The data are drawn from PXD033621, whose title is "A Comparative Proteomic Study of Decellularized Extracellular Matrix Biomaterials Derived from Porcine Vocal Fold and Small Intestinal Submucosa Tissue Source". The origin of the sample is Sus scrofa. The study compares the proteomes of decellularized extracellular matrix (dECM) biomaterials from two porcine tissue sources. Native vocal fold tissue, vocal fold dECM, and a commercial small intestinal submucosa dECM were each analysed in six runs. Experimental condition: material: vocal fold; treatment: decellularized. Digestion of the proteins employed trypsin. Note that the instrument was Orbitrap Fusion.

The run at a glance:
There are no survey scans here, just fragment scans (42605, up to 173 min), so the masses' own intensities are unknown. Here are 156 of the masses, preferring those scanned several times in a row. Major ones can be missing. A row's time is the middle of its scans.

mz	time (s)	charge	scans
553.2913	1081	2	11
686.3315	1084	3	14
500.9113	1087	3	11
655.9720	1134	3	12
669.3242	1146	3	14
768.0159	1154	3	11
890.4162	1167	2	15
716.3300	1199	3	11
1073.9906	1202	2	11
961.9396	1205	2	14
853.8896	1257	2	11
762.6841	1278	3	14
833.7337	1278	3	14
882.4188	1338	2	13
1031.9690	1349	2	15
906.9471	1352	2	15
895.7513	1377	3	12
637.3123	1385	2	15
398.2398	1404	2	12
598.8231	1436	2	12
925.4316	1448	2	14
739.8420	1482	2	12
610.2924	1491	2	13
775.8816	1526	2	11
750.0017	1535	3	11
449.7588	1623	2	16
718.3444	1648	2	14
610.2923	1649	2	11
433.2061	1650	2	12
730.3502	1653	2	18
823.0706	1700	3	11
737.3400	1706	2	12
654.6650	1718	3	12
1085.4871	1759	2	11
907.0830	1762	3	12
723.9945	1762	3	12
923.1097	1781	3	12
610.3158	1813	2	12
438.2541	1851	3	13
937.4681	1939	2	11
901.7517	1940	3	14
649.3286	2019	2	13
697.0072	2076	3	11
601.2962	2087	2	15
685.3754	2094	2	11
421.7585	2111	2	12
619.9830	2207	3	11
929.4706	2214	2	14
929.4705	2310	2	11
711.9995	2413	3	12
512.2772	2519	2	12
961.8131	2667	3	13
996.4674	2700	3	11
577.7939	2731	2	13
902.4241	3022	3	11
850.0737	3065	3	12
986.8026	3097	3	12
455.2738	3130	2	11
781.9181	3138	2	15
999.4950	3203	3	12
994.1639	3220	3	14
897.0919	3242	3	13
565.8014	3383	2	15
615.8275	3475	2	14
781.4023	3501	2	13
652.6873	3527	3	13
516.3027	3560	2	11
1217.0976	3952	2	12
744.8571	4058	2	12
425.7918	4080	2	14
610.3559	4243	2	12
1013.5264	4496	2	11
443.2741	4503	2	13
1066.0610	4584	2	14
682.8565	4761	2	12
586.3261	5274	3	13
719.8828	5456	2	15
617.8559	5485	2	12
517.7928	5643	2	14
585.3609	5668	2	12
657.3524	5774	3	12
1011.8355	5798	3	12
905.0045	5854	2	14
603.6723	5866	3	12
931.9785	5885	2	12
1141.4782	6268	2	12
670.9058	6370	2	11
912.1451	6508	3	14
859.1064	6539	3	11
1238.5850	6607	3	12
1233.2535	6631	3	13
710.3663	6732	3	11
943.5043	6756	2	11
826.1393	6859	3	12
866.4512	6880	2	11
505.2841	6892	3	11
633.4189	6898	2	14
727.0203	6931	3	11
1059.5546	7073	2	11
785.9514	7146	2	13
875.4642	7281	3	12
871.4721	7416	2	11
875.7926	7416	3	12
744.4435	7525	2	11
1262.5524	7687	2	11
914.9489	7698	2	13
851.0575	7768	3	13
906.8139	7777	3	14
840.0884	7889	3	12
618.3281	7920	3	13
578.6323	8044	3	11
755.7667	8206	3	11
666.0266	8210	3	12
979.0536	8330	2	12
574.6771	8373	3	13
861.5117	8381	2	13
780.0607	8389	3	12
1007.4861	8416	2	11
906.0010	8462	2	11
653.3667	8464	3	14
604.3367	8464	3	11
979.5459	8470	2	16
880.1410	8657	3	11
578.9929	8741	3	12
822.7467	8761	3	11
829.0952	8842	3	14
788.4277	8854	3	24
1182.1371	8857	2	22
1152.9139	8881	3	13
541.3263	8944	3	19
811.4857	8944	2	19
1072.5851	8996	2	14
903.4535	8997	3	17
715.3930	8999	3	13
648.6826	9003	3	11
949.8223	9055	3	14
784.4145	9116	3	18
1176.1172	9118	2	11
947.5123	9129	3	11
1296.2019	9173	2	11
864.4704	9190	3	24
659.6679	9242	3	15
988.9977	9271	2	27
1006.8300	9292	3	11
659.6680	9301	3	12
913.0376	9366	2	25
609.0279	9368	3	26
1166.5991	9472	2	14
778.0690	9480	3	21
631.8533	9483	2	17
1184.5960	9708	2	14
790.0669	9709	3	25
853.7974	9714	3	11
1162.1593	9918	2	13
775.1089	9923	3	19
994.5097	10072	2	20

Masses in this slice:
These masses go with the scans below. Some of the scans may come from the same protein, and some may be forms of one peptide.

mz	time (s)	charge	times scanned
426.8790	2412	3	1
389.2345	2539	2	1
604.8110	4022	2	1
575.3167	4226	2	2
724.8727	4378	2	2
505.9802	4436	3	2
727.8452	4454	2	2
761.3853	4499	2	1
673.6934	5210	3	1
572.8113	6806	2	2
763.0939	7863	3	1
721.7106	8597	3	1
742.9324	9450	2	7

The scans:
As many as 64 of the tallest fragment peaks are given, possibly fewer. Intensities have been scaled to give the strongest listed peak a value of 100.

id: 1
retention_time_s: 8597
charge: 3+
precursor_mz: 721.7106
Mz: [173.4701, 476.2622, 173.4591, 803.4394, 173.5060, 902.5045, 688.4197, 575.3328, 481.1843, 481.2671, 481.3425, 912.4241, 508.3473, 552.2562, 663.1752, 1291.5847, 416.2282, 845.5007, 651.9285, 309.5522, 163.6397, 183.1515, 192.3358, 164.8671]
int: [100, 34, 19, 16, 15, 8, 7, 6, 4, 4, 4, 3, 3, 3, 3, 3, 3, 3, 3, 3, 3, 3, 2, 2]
Leading candidate: LAPILC[+58.0055]DGTATFVDLVPGFR
Estimated confidence: probable, 90%
Other possibilities: none found
Source protein: Centromere/kinetochore protein zw10 homolog (ZW10, F1SM67)
Explained peaks:
476.2622 → y4
508.3473 → b5
575.3328 → y5
688.4197 → y6
803.4394 → y7
902.5045 → y8

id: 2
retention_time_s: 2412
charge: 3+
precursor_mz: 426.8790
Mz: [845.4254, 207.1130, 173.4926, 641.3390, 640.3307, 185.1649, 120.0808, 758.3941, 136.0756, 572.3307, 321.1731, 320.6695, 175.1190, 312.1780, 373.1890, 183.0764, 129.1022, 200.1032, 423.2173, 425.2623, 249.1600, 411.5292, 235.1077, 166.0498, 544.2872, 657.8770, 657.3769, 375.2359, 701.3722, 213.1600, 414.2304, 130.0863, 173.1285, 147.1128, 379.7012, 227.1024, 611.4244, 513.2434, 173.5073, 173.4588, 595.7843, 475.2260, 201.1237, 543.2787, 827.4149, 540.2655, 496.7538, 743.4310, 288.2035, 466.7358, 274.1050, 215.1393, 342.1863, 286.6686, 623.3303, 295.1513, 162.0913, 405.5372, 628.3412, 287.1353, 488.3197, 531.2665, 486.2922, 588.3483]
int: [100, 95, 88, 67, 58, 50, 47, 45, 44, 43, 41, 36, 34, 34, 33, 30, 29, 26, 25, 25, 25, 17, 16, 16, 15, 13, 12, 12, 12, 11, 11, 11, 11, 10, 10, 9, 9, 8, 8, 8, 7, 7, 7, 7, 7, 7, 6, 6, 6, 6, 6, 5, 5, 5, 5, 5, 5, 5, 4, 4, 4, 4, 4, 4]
Leading candidate: AQSFSGEFIHR
Estimated confidence: confident, 99%
Other possibilities: none found
Source protein: Transmembrane protein 87A (TMEM87A, A0A8D1RYR8)
Explained peaks:
120.0808 → imm. F
175.1190 → y1
183.0764 → b2-NH3
200.1032 → b2
274.1050 → SGE internal
286.6686 → y4(2+)
287.1353 → b3
295.1513 → y2-NH3
312.1780 → y2
342.1863 → y5-H2O(2+)
379.7012 → y6(2+)
423.2173 → y7(2+)
425.2623 → y3
496.7538 → y8(2+)
531.2665 → y9-H2O(2+)
540.2655 → y9(2+)
572.3307 → y4
595.7843 → y10-NH3(2+)
701.3722 → y5
758.3941 → y6
827.4149 → y7-H2O
845.4254 → y7

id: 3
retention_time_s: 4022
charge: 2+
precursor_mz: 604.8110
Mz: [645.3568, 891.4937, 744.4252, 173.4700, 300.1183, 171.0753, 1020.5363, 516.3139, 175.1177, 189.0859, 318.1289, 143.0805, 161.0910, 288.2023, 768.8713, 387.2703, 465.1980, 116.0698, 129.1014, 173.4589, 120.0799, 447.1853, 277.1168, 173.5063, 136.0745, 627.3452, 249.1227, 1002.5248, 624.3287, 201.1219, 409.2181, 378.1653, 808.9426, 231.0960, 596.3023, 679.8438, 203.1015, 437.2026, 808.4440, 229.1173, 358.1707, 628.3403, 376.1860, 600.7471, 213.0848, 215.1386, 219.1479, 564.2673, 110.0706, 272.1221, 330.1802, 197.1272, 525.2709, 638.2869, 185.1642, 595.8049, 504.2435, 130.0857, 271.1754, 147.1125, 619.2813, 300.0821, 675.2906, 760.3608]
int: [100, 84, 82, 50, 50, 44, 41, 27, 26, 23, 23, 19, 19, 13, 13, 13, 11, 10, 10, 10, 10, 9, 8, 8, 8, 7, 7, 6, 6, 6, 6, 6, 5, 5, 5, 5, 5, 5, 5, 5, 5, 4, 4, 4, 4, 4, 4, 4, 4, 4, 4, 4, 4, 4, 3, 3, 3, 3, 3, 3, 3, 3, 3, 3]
Leading candidate: STEFVEEVIR
Estimated confidence: confident, 99%
Other possibilities: none found
Source protein: von Willebrand factor (VWF, Q28833)
Explained peaks:
120.0799 → imm. F
161.0910 → a2
171.0753 → b2-H2O
175.1177 → y1
189.0859 → b2
201.1219 → VE-CO internal
203.1015 → TE-CO internal
213.0848 → TE-H2O internal
229.1173 → VE internal
231.0960 → TE internal
249.1227 → EF-CO internal
271.1754 → y2-NH3
277.1168 → EF internal
288.2023 → y2
300.1183 → b3-H2O
318.1289 → b3
376.1860 → EFV internal
378.1653 → TEF internal
387.2703 → y3
437.2026 → a4
447.1853 → b4-H2O
465.1980 → b4
516.3139 → y4
564.2673 → b5
595.8049 → prec-H2O(2+)
596.3023 → prec-NH3(2+)
627.3452 → y5-H2O
645.3568 → y5
744.4252 → y6
891.4937 → y7
1002.5248 → y8-H2O
1020.5363 → y8

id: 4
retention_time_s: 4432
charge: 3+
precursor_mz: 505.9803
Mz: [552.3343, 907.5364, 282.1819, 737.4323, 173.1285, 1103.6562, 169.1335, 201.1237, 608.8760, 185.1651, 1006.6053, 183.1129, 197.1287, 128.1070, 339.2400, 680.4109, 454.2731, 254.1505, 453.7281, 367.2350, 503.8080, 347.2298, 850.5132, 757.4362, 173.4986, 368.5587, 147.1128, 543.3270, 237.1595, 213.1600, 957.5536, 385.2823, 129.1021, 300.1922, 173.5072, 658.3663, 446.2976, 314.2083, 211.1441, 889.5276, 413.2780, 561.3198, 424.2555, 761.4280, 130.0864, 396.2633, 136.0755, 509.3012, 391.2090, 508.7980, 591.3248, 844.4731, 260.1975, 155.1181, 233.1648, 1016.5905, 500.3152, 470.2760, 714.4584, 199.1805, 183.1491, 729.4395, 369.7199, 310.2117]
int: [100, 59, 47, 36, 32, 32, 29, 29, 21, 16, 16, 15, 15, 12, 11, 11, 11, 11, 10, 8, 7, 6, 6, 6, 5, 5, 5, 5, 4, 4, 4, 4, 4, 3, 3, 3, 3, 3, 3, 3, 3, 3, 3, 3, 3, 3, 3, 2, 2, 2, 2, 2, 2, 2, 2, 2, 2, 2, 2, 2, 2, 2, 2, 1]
Leading candidate: VTVIPVGIGPHVSLK
Estimated confidence: confident, 99%
Other possibilities: none found
Source protein: von Willebrand factor (VWF, Q28833)
Explained peaks:
129.1021 → y1-H2O
130.0864 → y1-NH3
147.1128 → y1
169.1335 → PV-CO internal
173.1285 → a2
183.1129 → b2-H2O
183.1491 → IP-CO internal
185.1651 → VI-CO internal
197.1287 → PV internal
201.1237 → b2
211.1441 → IP internal
213.1600 → VI internal
254.1505 → PVG internal
260.1975 → y2
282.1819 → b3-H2O
300.1922 → b3
310.2117 → VIP internal
314.2083 → TVI internal
347.2298 → y3
367.2350 → IPVG internal
385.2823 → a4
391.2090 → GPHV internal
413.2780 → b4
424.2555 → PVGIG internal
446.2976 → y4
454.2731 → y9(2+)
503.8080 → y10(2+)
543.3270 → y11-H2O(2+)
552.3343 → y11(2+)
608.8760 → y12(2+)
680.4109 → y6
737.4323 → y7
850.5132 → y8
889.5276 → y9-H2O
907.5364 → y9
1006.6053 → y10
1103.6562 → y11

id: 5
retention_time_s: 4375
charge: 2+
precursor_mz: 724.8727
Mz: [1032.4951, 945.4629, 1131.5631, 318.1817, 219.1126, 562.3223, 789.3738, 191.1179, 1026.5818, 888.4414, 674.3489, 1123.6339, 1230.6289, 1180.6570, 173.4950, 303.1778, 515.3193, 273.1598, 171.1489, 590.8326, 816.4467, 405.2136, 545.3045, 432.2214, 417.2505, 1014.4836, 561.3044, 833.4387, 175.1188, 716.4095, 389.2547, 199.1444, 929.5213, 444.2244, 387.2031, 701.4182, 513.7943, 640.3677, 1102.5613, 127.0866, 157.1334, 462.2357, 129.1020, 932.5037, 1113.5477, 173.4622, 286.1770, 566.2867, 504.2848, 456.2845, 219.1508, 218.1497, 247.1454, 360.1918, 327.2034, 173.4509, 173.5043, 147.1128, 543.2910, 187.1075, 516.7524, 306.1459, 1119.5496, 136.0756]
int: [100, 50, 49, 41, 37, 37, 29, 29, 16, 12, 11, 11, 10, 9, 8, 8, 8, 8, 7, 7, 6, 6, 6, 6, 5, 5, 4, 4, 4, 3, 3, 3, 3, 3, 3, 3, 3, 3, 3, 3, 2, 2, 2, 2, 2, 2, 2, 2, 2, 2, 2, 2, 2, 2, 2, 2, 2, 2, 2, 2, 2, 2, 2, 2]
Leading candidate: AFVVSGVDELEQR
Estimated confidence: confident, 99%
Other possibilities: none found
Source protein: von Willebrand factor (VWF, Q28833)
Explained peaks:
171.1489 → VV-CO internal
175.1188 → y1
187.1075 → VS internal
191.1179 → a2
199.1444 → VV internal
219.1126 → b2
219.1508 → FV-CO internal
247.1454 → FV internal
286.1770 → VVS internal
303.1778 → y2
318.1817 → b3
389.2547 → a4
417.2505 → b4
432.2214 → y3
504.2848 → b5
516.7524 → y9(2+)
543.2910 → b6-H2O
545.3045 → y4
561.3044 → b6
566.2867 → y10(2+)
674.3489 → y5
789.3738 → y6
888.4414 → y7
945.4629 → y8
1014.4836 → y9-H2O
1032.4951 → y9
1113.5477 → y10-H2O
1131.5631 → y10
1230.6289 → y11

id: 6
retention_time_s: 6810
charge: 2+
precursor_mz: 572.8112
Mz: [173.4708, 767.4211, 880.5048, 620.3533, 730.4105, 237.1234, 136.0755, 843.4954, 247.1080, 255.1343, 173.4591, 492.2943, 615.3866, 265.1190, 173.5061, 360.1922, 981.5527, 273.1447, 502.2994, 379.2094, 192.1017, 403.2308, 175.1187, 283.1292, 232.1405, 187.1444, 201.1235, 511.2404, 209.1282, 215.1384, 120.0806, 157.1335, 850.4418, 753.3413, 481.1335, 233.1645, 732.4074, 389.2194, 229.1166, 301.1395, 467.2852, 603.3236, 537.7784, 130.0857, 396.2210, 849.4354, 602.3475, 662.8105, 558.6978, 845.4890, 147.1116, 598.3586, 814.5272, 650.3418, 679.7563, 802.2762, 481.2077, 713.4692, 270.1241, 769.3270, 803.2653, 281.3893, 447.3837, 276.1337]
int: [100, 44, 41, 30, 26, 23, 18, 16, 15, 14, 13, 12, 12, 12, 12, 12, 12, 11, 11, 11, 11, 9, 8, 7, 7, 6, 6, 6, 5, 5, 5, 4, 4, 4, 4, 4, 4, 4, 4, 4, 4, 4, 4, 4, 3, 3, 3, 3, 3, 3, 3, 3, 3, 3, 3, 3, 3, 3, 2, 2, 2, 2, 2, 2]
Leading candidate: YTLFQIFGR
Estimated confidence: confident, 99%
Other possibilities: none found
Source protein: von Willebrand factor (VWF, Q28833)
Explained peaks:
120.0806 → imm. F
136.0755 → imm. Y
175.1187 → y1
187.1444 → TL-CO internal
215.1384 → TL internal
232.1405 → y2
237.1234 → a2
247.1080 → b2-H2O
265.1190 → b2
276.1337 → FQ internal
360.1922 → b3-H2O
379.2094 → y3
389.2194 → LFQ internal
492.2943 → y4
502.2994 → LFQI internal
603.3236 → y5-NH3
620.3533 → y5
767.4211 → y6
880.5048 → y7
981.5527 → y8

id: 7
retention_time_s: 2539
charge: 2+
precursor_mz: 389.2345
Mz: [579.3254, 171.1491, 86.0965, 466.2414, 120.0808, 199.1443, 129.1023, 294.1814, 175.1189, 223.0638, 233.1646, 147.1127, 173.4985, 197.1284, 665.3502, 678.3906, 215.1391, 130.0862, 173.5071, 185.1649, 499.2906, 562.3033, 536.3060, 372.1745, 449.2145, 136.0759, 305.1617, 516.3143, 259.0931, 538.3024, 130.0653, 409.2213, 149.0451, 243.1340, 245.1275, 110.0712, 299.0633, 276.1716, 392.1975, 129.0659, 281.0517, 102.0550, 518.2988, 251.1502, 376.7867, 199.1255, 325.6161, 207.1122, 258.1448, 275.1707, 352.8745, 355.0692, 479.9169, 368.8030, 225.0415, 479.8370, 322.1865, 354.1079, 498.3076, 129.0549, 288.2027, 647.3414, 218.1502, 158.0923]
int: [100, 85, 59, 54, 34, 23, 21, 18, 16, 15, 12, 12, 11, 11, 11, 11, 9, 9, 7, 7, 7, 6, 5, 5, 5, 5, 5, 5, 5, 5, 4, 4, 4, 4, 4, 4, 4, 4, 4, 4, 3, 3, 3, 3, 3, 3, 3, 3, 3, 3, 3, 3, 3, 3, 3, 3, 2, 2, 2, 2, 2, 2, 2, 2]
Leading candidate: VVIGSFR
Estimated confidence: confident, 99%
Other possibilities: none found
Source protein: von Willebrand factor (VWF, Q28833)
Explained peaks:
86.0965 → imm. L/I
120.0808 → imm. F
158.0923 → y1-NH3
171.1491 → a2
175.1189 → y1
199.1443 → b2
258.1448 → IGS internal
305.1617 → y2-NH3
322.1865 → y2
392.1975 → y3-NH3
409.2213 → y3
449.2145 → y4-NH3
466.2414 → y4
562.3033 → y5-NH3
579.3254 → y5
678.3906 → y6

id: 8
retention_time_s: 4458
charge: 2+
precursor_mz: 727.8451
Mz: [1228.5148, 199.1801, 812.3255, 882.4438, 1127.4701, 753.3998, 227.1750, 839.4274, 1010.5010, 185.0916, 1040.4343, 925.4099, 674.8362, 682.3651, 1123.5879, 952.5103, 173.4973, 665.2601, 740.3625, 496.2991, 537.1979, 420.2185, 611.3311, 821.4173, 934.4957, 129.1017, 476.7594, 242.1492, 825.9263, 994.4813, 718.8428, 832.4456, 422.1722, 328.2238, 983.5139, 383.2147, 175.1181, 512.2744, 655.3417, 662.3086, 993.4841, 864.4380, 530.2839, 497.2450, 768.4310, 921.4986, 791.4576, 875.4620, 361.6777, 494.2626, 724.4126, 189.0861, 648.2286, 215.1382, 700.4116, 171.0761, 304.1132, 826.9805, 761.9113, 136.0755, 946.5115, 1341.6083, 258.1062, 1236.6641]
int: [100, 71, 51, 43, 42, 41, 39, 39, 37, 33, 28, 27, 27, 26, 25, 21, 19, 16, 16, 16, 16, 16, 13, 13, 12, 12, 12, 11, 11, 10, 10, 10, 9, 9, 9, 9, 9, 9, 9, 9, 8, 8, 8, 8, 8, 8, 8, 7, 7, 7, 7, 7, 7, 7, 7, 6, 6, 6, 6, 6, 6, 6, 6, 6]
Leading candidate: ILTSDIFQDC[+58.0055]NK
Estimated confidence: confident, 99%
Other possibilities: none found
Source protein: von Willebrand factor (VWF, Q28833)
Explained peaks:
129.1017 → y1-H2O
171.0761 → TS-H2O internal
189.0861 → TS internal
199.1801 → a2
215.1382 → LT internal
227.1750 → b2
304.1132 → TSD internal
328.2238 → b3
422.1722 → y3
512.2744 → b5-H2O
530.2839 → b5
537.1979 → y4
648.2286 → y5-NH3
665.2601 → y5
718.8428 → prec-H2O(2+)
812.3255 → y6
925.4099 → y7
1040.4343 → y8
1127.4701 → y9
1228.5148 → y10
1341.6083 → y11

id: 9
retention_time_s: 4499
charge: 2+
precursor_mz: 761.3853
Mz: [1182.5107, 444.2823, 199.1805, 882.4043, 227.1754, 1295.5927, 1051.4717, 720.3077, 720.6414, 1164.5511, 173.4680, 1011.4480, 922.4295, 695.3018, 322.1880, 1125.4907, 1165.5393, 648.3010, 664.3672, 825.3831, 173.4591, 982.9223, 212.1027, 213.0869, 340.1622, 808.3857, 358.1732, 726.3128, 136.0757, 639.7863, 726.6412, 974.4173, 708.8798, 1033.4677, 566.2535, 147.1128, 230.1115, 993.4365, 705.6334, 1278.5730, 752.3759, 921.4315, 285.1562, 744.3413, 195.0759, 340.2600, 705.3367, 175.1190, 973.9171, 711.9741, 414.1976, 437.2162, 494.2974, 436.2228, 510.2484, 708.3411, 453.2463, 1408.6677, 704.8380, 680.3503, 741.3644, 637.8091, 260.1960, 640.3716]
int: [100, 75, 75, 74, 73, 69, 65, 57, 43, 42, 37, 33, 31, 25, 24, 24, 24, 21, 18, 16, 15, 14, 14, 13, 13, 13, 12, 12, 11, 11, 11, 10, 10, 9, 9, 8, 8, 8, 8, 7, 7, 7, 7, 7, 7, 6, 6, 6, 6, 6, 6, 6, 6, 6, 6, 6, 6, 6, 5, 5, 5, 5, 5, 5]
Leading candidate: ILLGNEGC[+58.0055]GYPSLK
Estimated confidence: confident, 99%
Other possibilities: none found
Source protein: von Willebrand factor (VWF, Q28833)
Explained peaks:
136.0757 → imm. Y
147.1128 → y1
199.1805 → a2
227.1754 → b2
260.1960 → y2
285.1562 → LGN internal
340.2600 → b3
414.1976 → LGNE internal
444.2823 → y4
494.2974 → b5-NH3
639.7863 → y12-NH3(2+)
640.3716 → b6
648.3010 → y12(2+)
664.3672 → y6
704.8380 → y13(2+)
705.3367 → y13(2+) 13C
752.3759 → prec-H2O(2+)
825.3831 → y7
882.4043 → y8
993.4365 → y9-H2O
1011.4480 → y9
1125.4907 → y10
1182.5107 → y11
1278.5730 → y12-NH3
1295.5927 → y12
1408.6677 → y13
Likely co-fragmented peptide: AGTQIENIEEDFR [z=2] - y1 175.1190, b3 230.1115, y2 322.1880, b4 358.1732, y3 437.2162, y4 566.2535, y5 695.3018, y6 808.3857, y7 922.4295, y8 1051.4717, y9 1164.5511

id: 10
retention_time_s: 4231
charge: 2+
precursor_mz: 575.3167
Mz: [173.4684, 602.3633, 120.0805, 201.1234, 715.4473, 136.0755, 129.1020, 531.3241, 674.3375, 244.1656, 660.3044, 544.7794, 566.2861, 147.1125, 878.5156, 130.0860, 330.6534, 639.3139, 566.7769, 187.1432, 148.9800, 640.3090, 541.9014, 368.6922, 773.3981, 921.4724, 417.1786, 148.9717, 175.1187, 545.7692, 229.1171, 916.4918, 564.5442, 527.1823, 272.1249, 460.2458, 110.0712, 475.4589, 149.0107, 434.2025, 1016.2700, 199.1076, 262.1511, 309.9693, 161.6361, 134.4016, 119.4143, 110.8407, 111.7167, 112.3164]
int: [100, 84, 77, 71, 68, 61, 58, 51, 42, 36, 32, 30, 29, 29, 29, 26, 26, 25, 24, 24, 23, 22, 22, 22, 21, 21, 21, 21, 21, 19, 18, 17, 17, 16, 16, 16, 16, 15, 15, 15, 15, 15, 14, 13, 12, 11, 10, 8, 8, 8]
Leading candidate: EAAYLAGLVSR
Estimated confidence: confident, 99%
Other possibilities: none found
Source protein: Heat shock protein family A (Hsp70) member 12B (HSPA12B, A0A8D2CCV7)
Explained peaks:
136.0755 → imm. Y
175.1187 → y1
262.1511 → y2
272.1249 → b3
417.1786 → b4-H2O
531.3241 → y5
602.3633 → y6
715.4473 → y7
878.5156 → y8

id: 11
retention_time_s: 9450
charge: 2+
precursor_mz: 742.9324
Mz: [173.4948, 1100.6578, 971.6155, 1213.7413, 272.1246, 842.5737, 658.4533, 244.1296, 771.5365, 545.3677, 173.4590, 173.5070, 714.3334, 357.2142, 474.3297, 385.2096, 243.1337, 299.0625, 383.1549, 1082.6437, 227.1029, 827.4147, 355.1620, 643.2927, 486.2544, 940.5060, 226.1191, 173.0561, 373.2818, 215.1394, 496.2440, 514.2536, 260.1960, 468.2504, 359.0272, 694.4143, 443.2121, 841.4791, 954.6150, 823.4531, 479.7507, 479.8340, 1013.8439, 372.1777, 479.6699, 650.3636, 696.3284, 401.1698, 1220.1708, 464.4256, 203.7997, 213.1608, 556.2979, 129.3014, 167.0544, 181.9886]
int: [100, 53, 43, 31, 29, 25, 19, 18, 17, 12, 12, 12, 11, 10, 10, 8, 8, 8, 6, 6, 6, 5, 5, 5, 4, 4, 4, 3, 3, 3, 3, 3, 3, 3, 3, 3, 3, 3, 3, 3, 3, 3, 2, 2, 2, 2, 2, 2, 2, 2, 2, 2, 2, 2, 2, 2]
Leading candidate: none found

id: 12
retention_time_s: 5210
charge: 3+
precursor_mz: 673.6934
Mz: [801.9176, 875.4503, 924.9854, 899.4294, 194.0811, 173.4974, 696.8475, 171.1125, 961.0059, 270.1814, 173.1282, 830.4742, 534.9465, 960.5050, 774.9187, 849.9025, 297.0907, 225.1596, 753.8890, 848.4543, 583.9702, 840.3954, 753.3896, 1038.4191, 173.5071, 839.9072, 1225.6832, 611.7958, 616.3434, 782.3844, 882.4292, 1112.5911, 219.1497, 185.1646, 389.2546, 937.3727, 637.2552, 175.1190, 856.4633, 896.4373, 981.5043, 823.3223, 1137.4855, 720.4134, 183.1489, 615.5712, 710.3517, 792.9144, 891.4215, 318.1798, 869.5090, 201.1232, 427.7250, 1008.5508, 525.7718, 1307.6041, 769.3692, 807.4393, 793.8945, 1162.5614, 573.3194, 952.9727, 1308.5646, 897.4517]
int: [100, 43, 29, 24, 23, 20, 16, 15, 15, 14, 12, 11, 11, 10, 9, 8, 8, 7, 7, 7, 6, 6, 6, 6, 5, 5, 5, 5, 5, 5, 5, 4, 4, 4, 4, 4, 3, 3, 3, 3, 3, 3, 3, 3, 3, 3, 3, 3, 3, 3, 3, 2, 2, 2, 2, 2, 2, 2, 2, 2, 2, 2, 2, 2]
Leading candidate: VAVFPIGIGDRYDEAQLR
Estimated confidence: confident, 99%
Other possibilities: none found
Source protein: von Willebrand factor (VWF, Q28833)
Explained peaks:
171.1125 → b2
175.1190 → y1
270.1814 → b3
318.1798 → AVF internal
525.7718 → y8(2+)
583.9702 → y15(3+)
611.7958 → y10(2+)
616.3434 → y5
696.8475 → y12(2+)
753.3896 → y13(2+)
753.8890 → y13(2+) 13C
792.9144 → y14-H2O(2+)
793.8945 → b15-NH3(2+)
801.9176 → y14(2+)
875.4503 → y15(2+)
924.9854 → y16(2+)
960.5050 → y17(2+)
961.0059 → y17(2+) 13C

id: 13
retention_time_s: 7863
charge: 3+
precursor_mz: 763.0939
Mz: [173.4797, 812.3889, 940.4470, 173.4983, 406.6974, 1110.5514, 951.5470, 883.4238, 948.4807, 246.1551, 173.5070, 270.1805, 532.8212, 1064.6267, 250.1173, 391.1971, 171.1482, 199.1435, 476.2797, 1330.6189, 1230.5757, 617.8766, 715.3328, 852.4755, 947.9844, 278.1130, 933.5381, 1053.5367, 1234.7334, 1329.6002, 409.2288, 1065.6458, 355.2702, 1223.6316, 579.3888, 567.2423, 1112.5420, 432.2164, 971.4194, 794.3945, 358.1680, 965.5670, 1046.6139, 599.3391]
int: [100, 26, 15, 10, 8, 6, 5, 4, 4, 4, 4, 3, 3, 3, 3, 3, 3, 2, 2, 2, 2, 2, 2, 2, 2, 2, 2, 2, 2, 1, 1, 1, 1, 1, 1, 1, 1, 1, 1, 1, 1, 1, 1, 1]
Leading candidate: VVALSEPALALLGLGAPPADADAR
Estimated confidence: confident, 99%
Other possibilities: none found
Source protein: Selenoprotein O (A0A8D1RIZ6)
Explained peaks:
171.1482 → a2
199.1435 → b2
246.1551 → y2
270.1805 → b3
358.1680 → y7(2+)
406.6974 → y8(2+)
432.2164 → y4
567.2423 → PPADAD internal
579.3888 → PALALL internal
599.3391 → b6
715.3328 → y7
812.3889 → y8
883.4238 → y9
933.5381 → b10-H2O
940.4470 → y10
951.5470 → b10
1046.6139 → b11-H2O
1053.5367 → y11
1064.6267 → b11
1110.5514 → y12
1223.6316 → y13
1234.7334 → b13

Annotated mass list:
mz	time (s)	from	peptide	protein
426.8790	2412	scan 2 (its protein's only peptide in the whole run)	AQSFSGEFIHR	TMEM87A (rests on one peptide)
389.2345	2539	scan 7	VVIGSFR	VWF
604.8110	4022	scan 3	STEFVEEVIR	VWF
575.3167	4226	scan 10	EAAYLAGLVSR	HSPA12B
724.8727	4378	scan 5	AFVVSGVDELEQR	VWF
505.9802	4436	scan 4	VTVIPVGIGPHVSLK	VWF
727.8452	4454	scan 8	ILTSDIFQDC[+58.0055]NK	VWF
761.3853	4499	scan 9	ILLGNEGC[+58.0055]GYPSLK	VWF
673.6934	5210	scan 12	VAVFPIGIGDRYDEAQLR	VWF
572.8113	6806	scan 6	YTLFQIFGR	VWF
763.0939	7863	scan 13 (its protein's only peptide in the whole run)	VVALSEPALALLGLGAPPADADAR	Selenoprotein O (A0A8D1RIZ6) (rests on one peptide)
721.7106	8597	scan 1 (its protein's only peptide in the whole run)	LAPILC[+58.0055]DGTATFVDLVPGFR	ZW10 (rests on one peptide)
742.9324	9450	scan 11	unassigned	-

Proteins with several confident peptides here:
- Scans 3, 4, 5, 6, 7, 8, 9 and 12: 8 peptides of von Willebrand factor (VWF, Q28833). These scans cover residues 581-594, 736-747, 1033-1041, 1079-1093, 1107-1119, 1186-1195, 1489-1506 and 2170-2176 of its 2482 residues.